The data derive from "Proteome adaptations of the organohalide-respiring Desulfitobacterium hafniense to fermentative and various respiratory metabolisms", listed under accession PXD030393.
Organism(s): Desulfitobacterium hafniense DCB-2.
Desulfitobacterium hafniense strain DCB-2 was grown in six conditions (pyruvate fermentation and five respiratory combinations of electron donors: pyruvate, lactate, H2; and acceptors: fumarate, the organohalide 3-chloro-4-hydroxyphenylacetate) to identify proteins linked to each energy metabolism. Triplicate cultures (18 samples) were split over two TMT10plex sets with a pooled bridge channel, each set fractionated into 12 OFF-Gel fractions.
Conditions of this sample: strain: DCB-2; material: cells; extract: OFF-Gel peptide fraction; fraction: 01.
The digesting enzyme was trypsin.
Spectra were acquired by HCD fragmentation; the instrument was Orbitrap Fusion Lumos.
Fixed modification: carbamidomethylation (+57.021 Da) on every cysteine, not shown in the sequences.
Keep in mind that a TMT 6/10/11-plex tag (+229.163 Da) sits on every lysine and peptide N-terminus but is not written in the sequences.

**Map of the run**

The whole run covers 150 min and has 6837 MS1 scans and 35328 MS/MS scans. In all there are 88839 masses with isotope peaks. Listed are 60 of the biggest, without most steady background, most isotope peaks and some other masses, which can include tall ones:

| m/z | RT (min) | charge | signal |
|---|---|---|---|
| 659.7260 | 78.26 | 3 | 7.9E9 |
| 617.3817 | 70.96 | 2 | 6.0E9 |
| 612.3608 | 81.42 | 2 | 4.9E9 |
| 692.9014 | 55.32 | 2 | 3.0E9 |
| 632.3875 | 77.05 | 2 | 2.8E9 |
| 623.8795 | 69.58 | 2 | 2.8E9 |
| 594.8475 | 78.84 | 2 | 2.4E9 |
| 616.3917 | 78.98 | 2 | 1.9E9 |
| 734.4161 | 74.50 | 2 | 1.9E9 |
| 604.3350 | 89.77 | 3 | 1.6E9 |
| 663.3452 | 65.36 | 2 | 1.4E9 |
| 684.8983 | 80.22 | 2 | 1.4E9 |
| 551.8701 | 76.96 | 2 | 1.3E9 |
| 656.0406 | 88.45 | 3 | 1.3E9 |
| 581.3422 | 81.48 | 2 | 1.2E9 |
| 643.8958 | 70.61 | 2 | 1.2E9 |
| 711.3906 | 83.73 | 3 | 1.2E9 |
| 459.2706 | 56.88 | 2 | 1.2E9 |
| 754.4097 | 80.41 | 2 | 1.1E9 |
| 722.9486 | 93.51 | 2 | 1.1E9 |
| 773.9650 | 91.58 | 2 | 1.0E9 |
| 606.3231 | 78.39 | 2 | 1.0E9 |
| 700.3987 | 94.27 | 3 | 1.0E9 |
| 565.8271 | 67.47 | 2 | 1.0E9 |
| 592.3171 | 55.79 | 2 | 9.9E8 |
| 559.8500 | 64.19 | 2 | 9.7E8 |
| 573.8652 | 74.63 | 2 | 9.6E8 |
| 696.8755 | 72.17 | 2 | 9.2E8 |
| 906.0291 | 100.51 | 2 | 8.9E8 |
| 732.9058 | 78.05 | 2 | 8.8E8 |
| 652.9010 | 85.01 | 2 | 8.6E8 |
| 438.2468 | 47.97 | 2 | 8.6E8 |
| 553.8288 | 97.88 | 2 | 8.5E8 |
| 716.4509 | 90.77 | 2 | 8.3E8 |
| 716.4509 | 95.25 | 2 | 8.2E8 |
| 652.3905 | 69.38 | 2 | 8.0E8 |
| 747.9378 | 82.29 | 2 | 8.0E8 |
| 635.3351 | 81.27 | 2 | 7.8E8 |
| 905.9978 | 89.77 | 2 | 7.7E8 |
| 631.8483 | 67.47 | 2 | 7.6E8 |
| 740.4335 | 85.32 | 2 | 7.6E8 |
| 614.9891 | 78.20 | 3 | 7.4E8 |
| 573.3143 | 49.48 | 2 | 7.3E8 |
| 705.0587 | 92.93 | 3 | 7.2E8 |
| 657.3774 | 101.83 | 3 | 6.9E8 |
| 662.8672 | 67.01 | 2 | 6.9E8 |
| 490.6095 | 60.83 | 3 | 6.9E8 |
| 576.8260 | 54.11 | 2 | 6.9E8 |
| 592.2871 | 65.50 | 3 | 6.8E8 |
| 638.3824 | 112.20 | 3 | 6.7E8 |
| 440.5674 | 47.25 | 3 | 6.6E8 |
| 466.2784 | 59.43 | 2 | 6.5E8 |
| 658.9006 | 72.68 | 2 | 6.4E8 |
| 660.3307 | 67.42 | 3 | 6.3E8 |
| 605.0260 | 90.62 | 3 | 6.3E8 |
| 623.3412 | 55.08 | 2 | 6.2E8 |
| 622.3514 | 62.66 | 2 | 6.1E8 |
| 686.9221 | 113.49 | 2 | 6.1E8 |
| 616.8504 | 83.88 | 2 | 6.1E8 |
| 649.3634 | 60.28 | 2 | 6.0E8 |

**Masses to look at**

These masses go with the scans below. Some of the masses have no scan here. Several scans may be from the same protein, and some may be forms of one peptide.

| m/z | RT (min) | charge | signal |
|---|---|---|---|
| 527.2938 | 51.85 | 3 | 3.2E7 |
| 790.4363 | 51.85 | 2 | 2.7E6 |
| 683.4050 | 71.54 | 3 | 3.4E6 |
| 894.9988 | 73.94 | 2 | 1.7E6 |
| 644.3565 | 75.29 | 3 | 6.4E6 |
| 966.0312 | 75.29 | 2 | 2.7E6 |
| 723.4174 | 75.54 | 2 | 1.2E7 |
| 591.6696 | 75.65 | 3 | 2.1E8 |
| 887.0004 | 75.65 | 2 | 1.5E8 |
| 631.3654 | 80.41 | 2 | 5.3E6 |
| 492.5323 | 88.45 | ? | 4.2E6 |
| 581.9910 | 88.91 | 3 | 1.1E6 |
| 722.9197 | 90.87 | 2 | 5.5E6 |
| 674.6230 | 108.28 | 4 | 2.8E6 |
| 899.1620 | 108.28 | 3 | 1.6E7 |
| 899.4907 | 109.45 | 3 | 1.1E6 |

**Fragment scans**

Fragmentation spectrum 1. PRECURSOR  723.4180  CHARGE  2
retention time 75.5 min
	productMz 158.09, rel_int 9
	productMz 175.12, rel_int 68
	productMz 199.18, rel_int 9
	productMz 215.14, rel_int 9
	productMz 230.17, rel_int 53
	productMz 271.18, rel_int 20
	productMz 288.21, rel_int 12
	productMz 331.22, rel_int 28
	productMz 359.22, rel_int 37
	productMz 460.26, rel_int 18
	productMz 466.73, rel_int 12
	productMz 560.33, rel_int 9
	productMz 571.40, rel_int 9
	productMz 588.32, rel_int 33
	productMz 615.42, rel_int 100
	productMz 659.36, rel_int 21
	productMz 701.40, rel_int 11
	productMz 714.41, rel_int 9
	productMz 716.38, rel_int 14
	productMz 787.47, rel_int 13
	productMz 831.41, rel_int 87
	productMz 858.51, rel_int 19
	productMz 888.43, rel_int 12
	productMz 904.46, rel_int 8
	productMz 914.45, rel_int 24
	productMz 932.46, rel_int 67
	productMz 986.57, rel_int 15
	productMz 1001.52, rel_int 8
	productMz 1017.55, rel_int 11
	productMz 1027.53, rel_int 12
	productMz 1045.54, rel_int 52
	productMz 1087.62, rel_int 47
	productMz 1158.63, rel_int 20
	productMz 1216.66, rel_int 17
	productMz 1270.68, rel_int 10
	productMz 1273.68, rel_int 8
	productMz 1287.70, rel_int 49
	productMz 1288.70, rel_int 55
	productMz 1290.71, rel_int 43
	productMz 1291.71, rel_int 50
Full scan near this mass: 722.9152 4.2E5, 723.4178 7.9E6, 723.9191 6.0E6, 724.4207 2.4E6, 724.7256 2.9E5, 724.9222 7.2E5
Peak identities:
- 175.12: y1
- 288.21: y2
- 615.42: y5
- 787.47: y7
- 858.51: y8
- 986.57: y9
- 1087.62: y10
- 359.22: b1
- 460.26: b2
- 588.32: b3
- 659.36: b4
- 716.38: b5
- 831.41: b6
- 932.46: b7
- 1045.54: b8
- 1158.63: b9
- 158.09: y1-NH3
- 271.18: y2-NH3
- 914.45: b7-H2O
- 1027.53: b8-H2O
- 331.22: a1
- 560.33: a3
- 904.46: a7
- 1017.55: a8
- 714.41: prec-H2O++
- 215.14: int(TL)
- 230.17: cleaved tag
Best hit: ETQAGDTLIIR
Estimated confidence: 0.99
Could also be: none close
Protein: 4-hydroxy-3-methylbut-2-enyl diphosphate reductase (ispH, B8G2Q3)

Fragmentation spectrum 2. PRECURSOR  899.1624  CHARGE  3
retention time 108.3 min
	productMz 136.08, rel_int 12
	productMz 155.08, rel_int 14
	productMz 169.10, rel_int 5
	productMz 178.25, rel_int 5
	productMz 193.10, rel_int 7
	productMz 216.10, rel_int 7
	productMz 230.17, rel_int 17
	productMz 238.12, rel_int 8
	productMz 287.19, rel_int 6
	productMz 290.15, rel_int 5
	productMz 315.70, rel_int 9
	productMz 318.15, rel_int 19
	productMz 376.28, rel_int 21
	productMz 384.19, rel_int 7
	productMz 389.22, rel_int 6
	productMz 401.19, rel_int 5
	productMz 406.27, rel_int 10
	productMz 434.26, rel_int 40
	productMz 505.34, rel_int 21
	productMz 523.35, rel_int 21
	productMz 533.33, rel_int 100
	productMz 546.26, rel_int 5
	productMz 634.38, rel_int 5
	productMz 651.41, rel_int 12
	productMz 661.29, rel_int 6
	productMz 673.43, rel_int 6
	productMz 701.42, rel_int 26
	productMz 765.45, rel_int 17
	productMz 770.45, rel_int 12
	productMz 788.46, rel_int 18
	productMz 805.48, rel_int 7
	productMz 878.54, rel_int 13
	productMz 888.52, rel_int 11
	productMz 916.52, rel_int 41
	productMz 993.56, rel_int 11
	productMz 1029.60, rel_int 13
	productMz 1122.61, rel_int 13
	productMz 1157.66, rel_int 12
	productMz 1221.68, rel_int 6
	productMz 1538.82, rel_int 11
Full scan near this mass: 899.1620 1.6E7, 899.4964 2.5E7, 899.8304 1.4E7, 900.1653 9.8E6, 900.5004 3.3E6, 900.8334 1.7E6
Peak identities:
- 376.28: y1
- 523.35: y2
- 651.41: y3
- 765.45: y4
- 878.54: y5
- 993.56: y6
- 1122.61: y7
- 1221.68: y8
- 1538.82: y11
- 287.19: b1
- 434.26: b2
- 533.33: b3
- 701.42: b5
- 788.46: b6
- 916.52: b7
- 1029.60: b8
- 1157.66: b9
- 634.38: y3-NH3
- 770.45: b6-H2O
- 406.27: a2
- 505.34: a3
- 673.43: a5
- 888.52: a7
- 155.08: int(PG)
- 169.10: int(PA)
- 216.10: int(SQ)
- 318.15: int(PGY)
- 384.19: int(PASQ)
- 546.26: int(PGYVE)
- 661.29: int(PGYVED)
- 136.08: imm Y
- 230.17: cleaved tag
Best hit: GFVPASQIQPGYVEDLNQFK
Estimated confidence: 0.99
Could also be: none close
Protein: 4-hydroxy-3-methylbut-2-enyl diphosphate reductase (ispH, B8G2Q3)

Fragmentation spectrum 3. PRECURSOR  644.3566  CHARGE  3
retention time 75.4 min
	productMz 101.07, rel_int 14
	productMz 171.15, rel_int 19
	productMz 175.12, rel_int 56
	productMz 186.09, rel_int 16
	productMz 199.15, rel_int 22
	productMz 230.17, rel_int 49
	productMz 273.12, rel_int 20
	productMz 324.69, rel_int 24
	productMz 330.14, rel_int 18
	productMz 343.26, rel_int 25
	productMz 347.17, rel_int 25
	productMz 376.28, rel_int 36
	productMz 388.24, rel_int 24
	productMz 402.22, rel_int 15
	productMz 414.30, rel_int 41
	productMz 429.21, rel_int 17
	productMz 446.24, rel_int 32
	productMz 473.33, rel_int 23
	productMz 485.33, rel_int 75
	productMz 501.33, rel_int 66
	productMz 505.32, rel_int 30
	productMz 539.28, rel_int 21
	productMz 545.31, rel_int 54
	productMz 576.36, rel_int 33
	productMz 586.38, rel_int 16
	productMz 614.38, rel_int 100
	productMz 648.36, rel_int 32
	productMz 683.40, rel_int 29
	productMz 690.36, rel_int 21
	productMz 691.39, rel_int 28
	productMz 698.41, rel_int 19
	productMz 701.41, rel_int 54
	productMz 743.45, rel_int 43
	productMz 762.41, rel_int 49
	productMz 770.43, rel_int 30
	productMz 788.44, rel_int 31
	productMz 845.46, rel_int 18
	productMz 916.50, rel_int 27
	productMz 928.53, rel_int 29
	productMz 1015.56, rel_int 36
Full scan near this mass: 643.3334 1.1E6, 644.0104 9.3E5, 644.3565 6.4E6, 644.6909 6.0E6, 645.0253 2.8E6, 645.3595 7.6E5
Peak identities:
- 175.12: y1
- 347.17: y3
- 446.24: y4
- 545.31: y5
- 743.45: y7
- 928.53: y9
- 1015.56: y10
- 343.26: b1
- 414.30: b2
- 485.33: b3
- 614.38: b4
- 701.41: b5
- 788.44: b6
- 916.50: b7
- 273.12: y2-NH3
- 330.14: y3-NH3
- 429.21: y4-NH3
- 683.40: b5-H2O
- 770.43: b6-H2O
- 586.38: a4
- 171.15: int(VV-CO)
- 186.09: int(GQ)
- 199.15: int(VV)
- 101.07: imm Q
- 230.17: cleaved tag
Best hit: LAAESSQSGQVVVVGDR
Estimated confidence: 0.99
Could also be: none close
Protein: 4-hydroxy-3-methylbut-2-enyl diphosphate reductase (ispH, B8G2Q3)

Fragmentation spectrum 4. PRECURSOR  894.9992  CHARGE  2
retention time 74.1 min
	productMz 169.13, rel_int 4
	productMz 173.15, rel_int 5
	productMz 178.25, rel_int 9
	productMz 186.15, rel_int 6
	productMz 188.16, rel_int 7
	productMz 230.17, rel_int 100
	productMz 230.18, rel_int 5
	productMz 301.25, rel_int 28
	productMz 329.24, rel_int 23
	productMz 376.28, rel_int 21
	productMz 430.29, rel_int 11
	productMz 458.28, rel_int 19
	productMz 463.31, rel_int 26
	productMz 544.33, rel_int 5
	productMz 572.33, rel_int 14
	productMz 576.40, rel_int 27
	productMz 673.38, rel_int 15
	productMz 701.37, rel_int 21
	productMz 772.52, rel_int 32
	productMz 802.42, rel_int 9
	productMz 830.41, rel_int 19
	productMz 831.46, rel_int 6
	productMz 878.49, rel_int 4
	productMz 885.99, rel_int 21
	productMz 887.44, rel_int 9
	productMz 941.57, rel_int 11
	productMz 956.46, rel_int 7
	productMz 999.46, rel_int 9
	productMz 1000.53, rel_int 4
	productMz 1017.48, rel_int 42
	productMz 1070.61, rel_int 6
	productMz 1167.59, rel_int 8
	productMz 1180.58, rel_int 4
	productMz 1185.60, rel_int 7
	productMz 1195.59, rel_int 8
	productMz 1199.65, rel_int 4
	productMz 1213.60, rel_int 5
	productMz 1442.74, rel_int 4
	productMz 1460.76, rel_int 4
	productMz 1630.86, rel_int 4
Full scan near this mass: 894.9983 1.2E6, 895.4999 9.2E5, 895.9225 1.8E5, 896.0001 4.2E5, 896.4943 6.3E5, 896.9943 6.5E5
Peak identities: no assignments
Best hit: not identified

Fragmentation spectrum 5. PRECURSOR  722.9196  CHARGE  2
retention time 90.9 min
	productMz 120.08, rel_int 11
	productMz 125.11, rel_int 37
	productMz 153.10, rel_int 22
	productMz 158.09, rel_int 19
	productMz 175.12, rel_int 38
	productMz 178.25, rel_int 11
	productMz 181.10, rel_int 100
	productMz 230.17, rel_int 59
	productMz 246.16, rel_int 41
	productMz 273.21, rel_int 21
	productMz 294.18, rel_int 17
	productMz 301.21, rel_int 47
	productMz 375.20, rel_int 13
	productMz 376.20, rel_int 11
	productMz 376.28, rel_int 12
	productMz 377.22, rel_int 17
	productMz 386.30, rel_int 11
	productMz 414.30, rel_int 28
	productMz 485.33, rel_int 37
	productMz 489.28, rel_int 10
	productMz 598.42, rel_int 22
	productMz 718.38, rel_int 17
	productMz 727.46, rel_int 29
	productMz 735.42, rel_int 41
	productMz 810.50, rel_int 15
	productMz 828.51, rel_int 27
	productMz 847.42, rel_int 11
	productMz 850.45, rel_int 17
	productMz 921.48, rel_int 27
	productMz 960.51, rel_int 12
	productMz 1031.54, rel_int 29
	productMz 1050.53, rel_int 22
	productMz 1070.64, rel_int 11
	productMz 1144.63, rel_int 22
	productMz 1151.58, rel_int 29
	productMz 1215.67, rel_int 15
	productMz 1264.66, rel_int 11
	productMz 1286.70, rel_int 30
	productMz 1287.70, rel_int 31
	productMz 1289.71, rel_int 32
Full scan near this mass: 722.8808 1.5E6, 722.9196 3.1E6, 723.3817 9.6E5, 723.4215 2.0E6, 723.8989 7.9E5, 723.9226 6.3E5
Peak identities:
- 175.12: y1
- 246.16: y2
- 375.20: y3
- 718.38: y6
- 847.42: y7
- 960.51: y8
- 1031.54: y9
- 1144.63: y10
- 301.21: b1
- 414.30: b2
- 485.33: b3
- 598.42: b4
- 727.46: b5
- 828.51: b6
- 1070.64: b8
- 158.09: y1-NH3
- 810.50: b6-H2O
- 273.21: a1
- 386.30: a2
- 230.17: cleaved tag
Best hit: AIAIETLEEAR
Estimated confidence: 0.99
Could also be: none close
Protein: 4-hydroxy-3-methylbut-2-enyl diphosphate reductase (ispH, B8G2Q3)

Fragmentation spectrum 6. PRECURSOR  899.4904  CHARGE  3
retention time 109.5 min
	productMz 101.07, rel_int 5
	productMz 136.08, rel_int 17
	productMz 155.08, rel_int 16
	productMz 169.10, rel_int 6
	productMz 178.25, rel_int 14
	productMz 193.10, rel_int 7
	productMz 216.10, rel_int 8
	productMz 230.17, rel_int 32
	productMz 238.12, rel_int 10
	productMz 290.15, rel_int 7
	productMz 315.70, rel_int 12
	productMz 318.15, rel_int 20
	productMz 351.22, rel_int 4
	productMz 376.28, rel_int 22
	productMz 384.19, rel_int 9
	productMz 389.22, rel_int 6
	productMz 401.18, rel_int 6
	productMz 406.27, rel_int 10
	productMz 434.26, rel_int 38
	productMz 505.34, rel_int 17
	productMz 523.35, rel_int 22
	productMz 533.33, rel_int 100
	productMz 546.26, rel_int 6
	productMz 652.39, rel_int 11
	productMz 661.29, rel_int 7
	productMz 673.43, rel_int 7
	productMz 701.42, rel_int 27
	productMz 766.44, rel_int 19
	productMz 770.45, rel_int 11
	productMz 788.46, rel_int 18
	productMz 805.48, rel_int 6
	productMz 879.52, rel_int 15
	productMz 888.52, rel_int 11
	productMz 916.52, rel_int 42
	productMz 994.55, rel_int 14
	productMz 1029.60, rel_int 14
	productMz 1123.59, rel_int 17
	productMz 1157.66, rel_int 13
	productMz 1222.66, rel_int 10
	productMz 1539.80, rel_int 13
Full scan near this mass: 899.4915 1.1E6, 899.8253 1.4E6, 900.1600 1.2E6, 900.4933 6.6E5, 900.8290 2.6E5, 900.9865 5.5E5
Relative to scan 2, the neutral mass is about 0.98 Da heavier. Shared peaks include that scan's b3, b5, b6, b7, b8, b9, y1 and y2. Moved by the same mass: that scan's y3 to 652.39, y4 to 766.44, y5 to 879.52, y6 to 994.55, y7 to 1123.59.
Peak identities:
- 376.28: y1
- 523.35: y2
- 652.39: y3
- 766.44: y4
- 879.52: y5
- 994.55: y6
- 1123.59: y7
- 1222.66: y8
- 1539.80: y11
- 434.26: b2
- 533.33: b3
- 701.42: b5
- 788.46: b6
- 916.52: b7
- 1029.60: b8
- 1157.66: b9
- 770.45: b6-H2O
- 406.27: a2
- 505.34: a3
- 673.43: a5
- 888.52: a7
- 155.08: int(PG)
- 169.10: int(PA)
- 216.10: int(SQ)
- 318.15: int(PGY)
- 384.19: int(PASQ)
- 546.26: int(PGYVE)
- 661.29: int(PGYVED)
- 101.07: imm Q
- 136.08: imm Y
- 230.17: cleaved tag
Best hit: GFVPASQIQPGYVEDLNQ[Deamidated]FK
Estimated confidence: 0.98
Could also be: none close
Protein: 4-hydroxy-3-methylbut-2-enyl diphosphate reductase (ispH, B8G2Q3)

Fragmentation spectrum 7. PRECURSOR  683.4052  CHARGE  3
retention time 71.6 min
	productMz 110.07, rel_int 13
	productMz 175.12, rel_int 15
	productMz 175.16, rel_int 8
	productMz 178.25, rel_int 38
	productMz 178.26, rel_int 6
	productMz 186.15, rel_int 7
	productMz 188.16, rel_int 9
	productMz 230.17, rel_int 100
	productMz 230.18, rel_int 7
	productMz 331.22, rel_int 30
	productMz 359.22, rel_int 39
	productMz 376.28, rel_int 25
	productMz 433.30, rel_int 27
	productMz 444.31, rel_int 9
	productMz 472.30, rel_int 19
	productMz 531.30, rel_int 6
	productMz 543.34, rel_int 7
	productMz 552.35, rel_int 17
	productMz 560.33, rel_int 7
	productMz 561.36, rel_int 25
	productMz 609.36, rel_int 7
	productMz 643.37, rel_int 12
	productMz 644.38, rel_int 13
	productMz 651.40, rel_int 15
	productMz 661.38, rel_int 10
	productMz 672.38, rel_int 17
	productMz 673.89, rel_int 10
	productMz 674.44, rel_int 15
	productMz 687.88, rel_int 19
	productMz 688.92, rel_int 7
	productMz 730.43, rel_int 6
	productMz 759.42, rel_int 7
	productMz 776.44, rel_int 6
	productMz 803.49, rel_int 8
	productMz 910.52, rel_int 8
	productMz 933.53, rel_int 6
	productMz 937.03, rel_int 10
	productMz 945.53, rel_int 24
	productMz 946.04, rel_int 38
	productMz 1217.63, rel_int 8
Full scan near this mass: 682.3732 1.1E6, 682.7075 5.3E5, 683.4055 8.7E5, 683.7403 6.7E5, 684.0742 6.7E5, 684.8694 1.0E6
Peak identities:
- 376.28: y1
- 433.30: y2
- 561.36: y3
- 674.44: y4
- 803.49: y5
- 688.92: y8++
- 359.22: b1
- 472.30: b2
- 543.34: b3
- 672.38: b4
- 759.42: b5
- 687.88: b8++
- 331.22: a1
- 444.31: a2
- 644.38: a4
- 230.17: cleaved tag
Best hit: ELAESKEEIQGK
Estimated confidence: 0.99
Could also be: none close
Protein: 4-hydroxy-3-methylbut-2-enyl diphosphate reductase (ispH, B8G2Q3)

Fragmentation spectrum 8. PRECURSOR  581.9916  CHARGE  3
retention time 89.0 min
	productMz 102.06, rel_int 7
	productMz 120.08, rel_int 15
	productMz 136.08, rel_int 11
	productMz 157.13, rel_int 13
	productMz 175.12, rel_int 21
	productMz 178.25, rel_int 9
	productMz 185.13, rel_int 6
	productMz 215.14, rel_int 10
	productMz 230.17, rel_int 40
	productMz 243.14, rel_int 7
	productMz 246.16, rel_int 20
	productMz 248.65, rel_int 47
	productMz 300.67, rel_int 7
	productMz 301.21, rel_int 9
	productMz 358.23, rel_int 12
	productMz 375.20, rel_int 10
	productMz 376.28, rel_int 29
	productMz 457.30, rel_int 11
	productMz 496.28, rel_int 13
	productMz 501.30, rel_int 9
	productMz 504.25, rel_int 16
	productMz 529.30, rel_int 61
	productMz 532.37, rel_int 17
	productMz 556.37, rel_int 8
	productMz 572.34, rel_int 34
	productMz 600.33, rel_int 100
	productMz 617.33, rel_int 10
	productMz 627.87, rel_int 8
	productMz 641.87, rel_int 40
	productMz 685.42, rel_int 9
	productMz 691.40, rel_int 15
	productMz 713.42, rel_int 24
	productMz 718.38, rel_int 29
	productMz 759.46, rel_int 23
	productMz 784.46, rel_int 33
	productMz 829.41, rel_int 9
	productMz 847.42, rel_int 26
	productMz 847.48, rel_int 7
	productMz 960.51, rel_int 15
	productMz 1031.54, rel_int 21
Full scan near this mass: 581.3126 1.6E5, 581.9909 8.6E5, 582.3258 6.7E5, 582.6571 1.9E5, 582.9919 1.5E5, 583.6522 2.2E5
Compared with scan 5, the neutral mass is about 299.13 Da heavier. Recurring here: that scan's b1, y1, y2, y3, y6, y7, y8 and y9. Moved by the same mass: scan 5's b2 to 713.42 (b6 here), b3 to 784.46 (b7 here).
Peak identities:
- 175.12: y1
- 246.16: y2
- 375.20: y3
- 504.25: y4
- 617.33: y5
- 718.38: y6
- 847.42: y7
- 960.51: y8
- 1031.54: y9
- 301.21: b1
- 358.23: b2
- 529.30: b4
- 600.33: b5
- 713.42: b6
- 784.46: b7
- 829.41: y7-H2O
- 501.30: a4
- 572.34: a5
- 685.42: a6
- 157.13: int(AI-CO)
- 185.13: int(AI)
- 215.14: int(TL)
- 243.14: int(IE)
- 102.06: imm E
- 230.17: cleaved tag
Best hit: AGGNAIAIETLEEAR
Estimated confidence: 0.99
Could also be: none close
Protein: 4-hydroxy-3-methylbut-2-enyl diphosphate reductase (ispH, B8G2Q3)

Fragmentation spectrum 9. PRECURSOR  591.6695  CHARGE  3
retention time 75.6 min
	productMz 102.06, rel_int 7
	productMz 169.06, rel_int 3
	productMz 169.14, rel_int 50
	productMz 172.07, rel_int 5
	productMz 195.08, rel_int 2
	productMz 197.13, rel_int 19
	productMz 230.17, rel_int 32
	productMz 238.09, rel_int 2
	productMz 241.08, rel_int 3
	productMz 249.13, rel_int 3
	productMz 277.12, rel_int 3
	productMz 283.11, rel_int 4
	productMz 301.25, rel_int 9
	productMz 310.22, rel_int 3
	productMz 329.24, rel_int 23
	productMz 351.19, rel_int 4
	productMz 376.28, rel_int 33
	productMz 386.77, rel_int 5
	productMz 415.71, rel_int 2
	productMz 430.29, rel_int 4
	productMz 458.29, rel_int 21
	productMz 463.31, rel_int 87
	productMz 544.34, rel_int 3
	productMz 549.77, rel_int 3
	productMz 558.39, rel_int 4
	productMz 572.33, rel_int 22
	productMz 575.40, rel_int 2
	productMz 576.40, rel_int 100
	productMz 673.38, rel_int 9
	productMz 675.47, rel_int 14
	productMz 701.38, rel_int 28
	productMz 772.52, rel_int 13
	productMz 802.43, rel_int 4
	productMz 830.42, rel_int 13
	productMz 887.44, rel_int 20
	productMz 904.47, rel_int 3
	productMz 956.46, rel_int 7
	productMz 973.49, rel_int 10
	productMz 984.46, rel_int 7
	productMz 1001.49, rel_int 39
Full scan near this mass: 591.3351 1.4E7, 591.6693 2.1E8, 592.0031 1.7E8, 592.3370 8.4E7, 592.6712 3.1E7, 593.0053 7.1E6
Peak identities:
- 376.28: y1
- 463.31: y2
- 576.40: y3
- 675.47: y4
- 772.52: y5
- 386.77: y5++
- 329.24: b1
- 458.29: b2
- 572.33: b3
- 701.38: b4
- 830.42: b5
- 887.44: b6
- 1001.49: b7
- 558.39: y3-H2O
- 984.46: b7-NH3
- 301.25: a1
- 430.29: a2
- 544.34: a3
- 673.38: a4
- 802.43: a5
- 973.49: a7
- 169.14: int(PV-CO)
- 172.07: int(GN)
- 197.13: int(PV)
- 310.22: int(PVL)
- 102.06: imm E
- 230.17: cleaved tag
Best hit: VENEEGNPVLSK
Estimated confidence: 0.99
Could also be: none close
Protein: 4-hydroxy-3-methylbut-2-enyl diphosphate reductase (ispH, B8G2Q3)

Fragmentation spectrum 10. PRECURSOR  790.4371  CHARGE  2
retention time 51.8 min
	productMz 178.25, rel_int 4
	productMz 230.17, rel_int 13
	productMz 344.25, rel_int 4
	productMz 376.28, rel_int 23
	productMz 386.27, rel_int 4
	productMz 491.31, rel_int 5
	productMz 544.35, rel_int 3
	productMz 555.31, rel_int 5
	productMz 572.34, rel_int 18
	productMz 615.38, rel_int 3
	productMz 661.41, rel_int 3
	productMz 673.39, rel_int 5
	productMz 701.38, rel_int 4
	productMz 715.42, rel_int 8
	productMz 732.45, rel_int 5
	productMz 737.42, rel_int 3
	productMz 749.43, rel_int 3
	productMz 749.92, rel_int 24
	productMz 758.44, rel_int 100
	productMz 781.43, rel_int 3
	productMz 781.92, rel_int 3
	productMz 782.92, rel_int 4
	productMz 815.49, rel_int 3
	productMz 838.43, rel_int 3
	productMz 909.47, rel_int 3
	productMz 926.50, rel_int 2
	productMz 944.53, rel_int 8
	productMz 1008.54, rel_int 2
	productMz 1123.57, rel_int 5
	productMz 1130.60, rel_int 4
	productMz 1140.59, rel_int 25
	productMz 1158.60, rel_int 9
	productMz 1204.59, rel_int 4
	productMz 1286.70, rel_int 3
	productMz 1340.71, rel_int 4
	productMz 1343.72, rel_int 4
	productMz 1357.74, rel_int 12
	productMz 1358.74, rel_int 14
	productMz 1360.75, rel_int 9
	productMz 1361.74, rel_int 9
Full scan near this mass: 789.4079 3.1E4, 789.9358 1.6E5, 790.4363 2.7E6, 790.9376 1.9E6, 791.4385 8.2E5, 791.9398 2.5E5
Peak identities:
- 376.28: y1
- 491.31: y2
- 661.41: y4
- 732.45: y5
- 1008.54: y7
- 1123.57: y8
- 386.27: b1
- 572.34: b3
- 701.38: b4
- 1204.59: b9
- 715.42: y5-NH3
- 815.49: y6-CH4SO
- 944.53: y7-CH4SO
- 1130.60: y9-CH4SO
- 555.31: b3-NH3
- 926.50: b7-CH4SO
- 1140.59: b9-CH4SO
- 544.35: a3
- 673.39: a4
- 758.44: prec-CH4SO++
- 781.43: prec-H2O++
- 781.92: prec-NH3++
- 230.17: cleaved tag
Best hit: RADEM[Oxidation]AAVDK
Estimated confidence: 0.99
Could also be: none close
Protein: 4-hydroxy-3-methylbut-2-enyl diphosphate reductase (ispH, B8G2Q3)

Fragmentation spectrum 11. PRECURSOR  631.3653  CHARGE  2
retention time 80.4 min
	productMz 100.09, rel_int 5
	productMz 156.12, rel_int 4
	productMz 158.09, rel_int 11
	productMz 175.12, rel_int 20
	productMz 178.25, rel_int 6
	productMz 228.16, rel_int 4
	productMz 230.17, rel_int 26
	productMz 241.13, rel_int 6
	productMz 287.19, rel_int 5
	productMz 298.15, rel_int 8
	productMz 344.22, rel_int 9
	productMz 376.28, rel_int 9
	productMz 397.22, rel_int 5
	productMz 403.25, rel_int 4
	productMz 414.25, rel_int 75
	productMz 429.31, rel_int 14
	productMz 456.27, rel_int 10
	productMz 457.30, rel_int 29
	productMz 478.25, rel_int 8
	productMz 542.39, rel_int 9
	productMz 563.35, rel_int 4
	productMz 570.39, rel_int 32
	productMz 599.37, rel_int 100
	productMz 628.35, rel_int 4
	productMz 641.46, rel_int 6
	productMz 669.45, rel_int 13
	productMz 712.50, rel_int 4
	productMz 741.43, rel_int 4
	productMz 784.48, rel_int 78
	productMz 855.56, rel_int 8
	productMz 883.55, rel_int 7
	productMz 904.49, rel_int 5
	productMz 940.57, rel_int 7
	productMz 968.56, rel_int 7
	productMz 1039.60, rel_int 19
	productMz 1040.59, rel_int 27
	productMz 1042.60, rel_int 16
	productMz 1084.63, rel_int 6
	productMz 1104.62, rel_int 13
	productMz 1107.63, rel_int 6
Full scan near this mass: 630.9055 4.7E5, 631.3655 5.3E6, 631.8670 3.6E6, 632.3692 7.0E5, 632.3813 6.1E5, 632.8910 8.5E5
Peak identities:
- 175.12: y1
- 478.25: y4
- 287.19: b1
- 344.22: b2
- 457.30: b3
- 570.39: b4
- 669.45: b5
- 784.48: b6
- 883.55: b7
- 940.57: b8
- 158.09: y1-NH3
- 414.25: y4-CH4SO
- 628.35: y6-CH4SO
- 741.43: y7-CH4SO
- 429.31: a3
- 542.39: a4
- 641.46: a5
- 855.56: a7
- 599.37: prec-CH4SO++
- 230.17: cleaved tag
Best hit: GGLIVDVGM[Oxidation]R
Estimated confidence: 0.99
Could also be: none close
Protein: 4-hydroxy-3-methylbut-2-enyl diphosphate reductase (ispH, B8G2Q3)

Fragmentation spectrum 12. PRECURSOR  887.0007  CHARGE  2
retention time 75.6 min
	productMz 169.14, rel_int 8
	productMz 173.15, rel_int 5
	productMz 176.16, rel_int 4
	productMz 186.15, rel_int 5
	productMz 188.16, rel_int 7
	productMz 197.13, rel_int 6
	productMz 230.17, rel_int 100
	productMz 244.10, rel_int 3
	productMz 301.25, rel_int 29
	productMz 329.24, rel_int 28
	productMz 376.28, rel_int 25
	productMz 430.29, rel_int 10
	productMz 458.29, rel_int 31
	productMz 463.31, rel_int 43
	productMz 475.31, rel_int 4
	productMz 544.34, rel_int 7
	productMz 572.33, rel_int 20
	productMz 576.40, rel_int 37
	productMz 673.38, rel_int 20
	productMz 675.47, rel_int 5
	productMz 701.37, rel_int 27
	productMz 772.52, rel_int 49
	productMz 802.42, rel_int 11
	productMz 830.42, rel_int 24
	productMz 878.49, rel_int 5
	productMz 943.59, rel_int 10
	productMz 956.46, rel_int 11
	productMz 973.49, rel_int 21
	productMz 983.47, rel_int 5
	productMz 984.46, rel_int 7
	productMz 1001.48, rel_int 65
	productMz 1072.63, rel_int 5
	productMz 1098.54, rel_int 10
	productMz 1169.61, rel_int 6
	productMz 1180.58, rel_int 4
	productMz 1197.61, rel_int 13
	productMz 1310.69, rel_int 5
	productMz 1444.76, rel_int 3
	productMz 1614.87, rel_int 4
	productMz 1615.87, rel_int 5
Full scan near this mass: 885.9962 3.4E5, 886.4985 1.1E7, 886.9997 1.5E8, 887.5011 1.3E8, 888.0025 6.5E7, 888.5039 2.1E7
Same neutral mass as scan 9, in a different charge state and at about the same time. Recurring here: scan 9's b4, b5, b7, y1, y2, y3, y4 and y5.
Peak identities:
- 376.28: y1
- 463.31: y2
- 576.40: y3
- 675.47: y4
- 772.52: y5
- 943.59: y7
- 1072.63: y8
- 1444.76: y11
- 329.24: b1
- 458.29: b2
- 572.33: b3
- 701.37: b4
- 830.42: b5
- 1001.48: b7
- 1098.54: b8
- 1197.61: b9
- 1310.69: b10
- 983.47: b7-H2O
- 984.46: b7-NH3
- 1180.58: b9-NH3
- 301.25: a1
- 430.29: a2
- 544.34: a3
- 673.38: a4
- 802.42: a5
- 973.49: a7
- 1169.61: a9
- 878.49: prec-NH3++
- 169.14: int(PV-CO)
- 197.13: int(PV)
- 244.10: int(EN)
- 230.17: cleaved tag
Best hit: VENEEGNPVLSK
Estimated confidence: 0.99
Could also be: none close
Protein: 4-hydroxy-3-methylbut-2-enyl diphosphate reductase (ispH, B8G2Q3)

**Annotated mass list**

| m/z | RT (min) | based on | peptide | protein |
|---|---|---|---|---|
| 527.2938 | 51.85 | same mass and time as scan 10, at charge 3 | RADEM[Oxidation]AAVDK | ispH |
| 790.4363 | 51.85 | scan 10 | RADEM[Oxidation]AAVDK | ispH |
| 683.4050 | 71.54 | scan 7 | ELAESKEEIQGK | ispH |
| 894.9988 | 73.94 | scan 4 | unknown | - |
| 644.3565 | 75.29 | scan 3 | LAAESSQSGQVVVVGDR | ispH |
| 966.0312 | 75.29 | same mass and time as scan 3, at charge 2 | LAAESSQSGQVVVVGDR | ispH |
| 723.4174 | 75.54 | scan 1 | ETQAGDTLIIR | ispH |
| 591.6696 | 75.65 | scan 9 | VENEEGNPVLSK | ispH |
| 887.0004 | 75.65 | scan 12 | VENEEGNPVLSK | ispH |
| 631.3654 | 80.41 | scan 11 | GGLIVDVGM[Oxidation]R | ispH |
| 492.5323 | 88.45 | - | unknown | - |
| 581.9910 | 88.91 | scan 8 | AGGNAIAIETLEEAR | ispH |
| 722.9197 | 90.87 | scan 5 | AIAIETLEEAR | ispH |
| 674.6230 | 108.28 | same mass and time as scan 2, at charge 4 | GFVPASQIQPGYVEDLNQFK | ispH |
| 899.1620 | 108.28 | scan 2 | GFVPASQIQPGYVEDLNQFK | ispH |
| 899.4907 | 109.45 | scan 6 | GFVPASQIQPGYVEDLNQ[Deamidated]FK | ispH |

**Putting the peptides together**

- Scans 1, 2, 3, 5, 6, 7, 8, 9, 10, 11 and 12: 9 peptides of 4-hydroxy-3-methylbut-2-enyl diphosphate reductase (ispH, B8G2Q3). These scans cover residues 60-70, 103-119, 131-145, 355-366, 368-377, 380-391 and 398-427 of its 661 residues.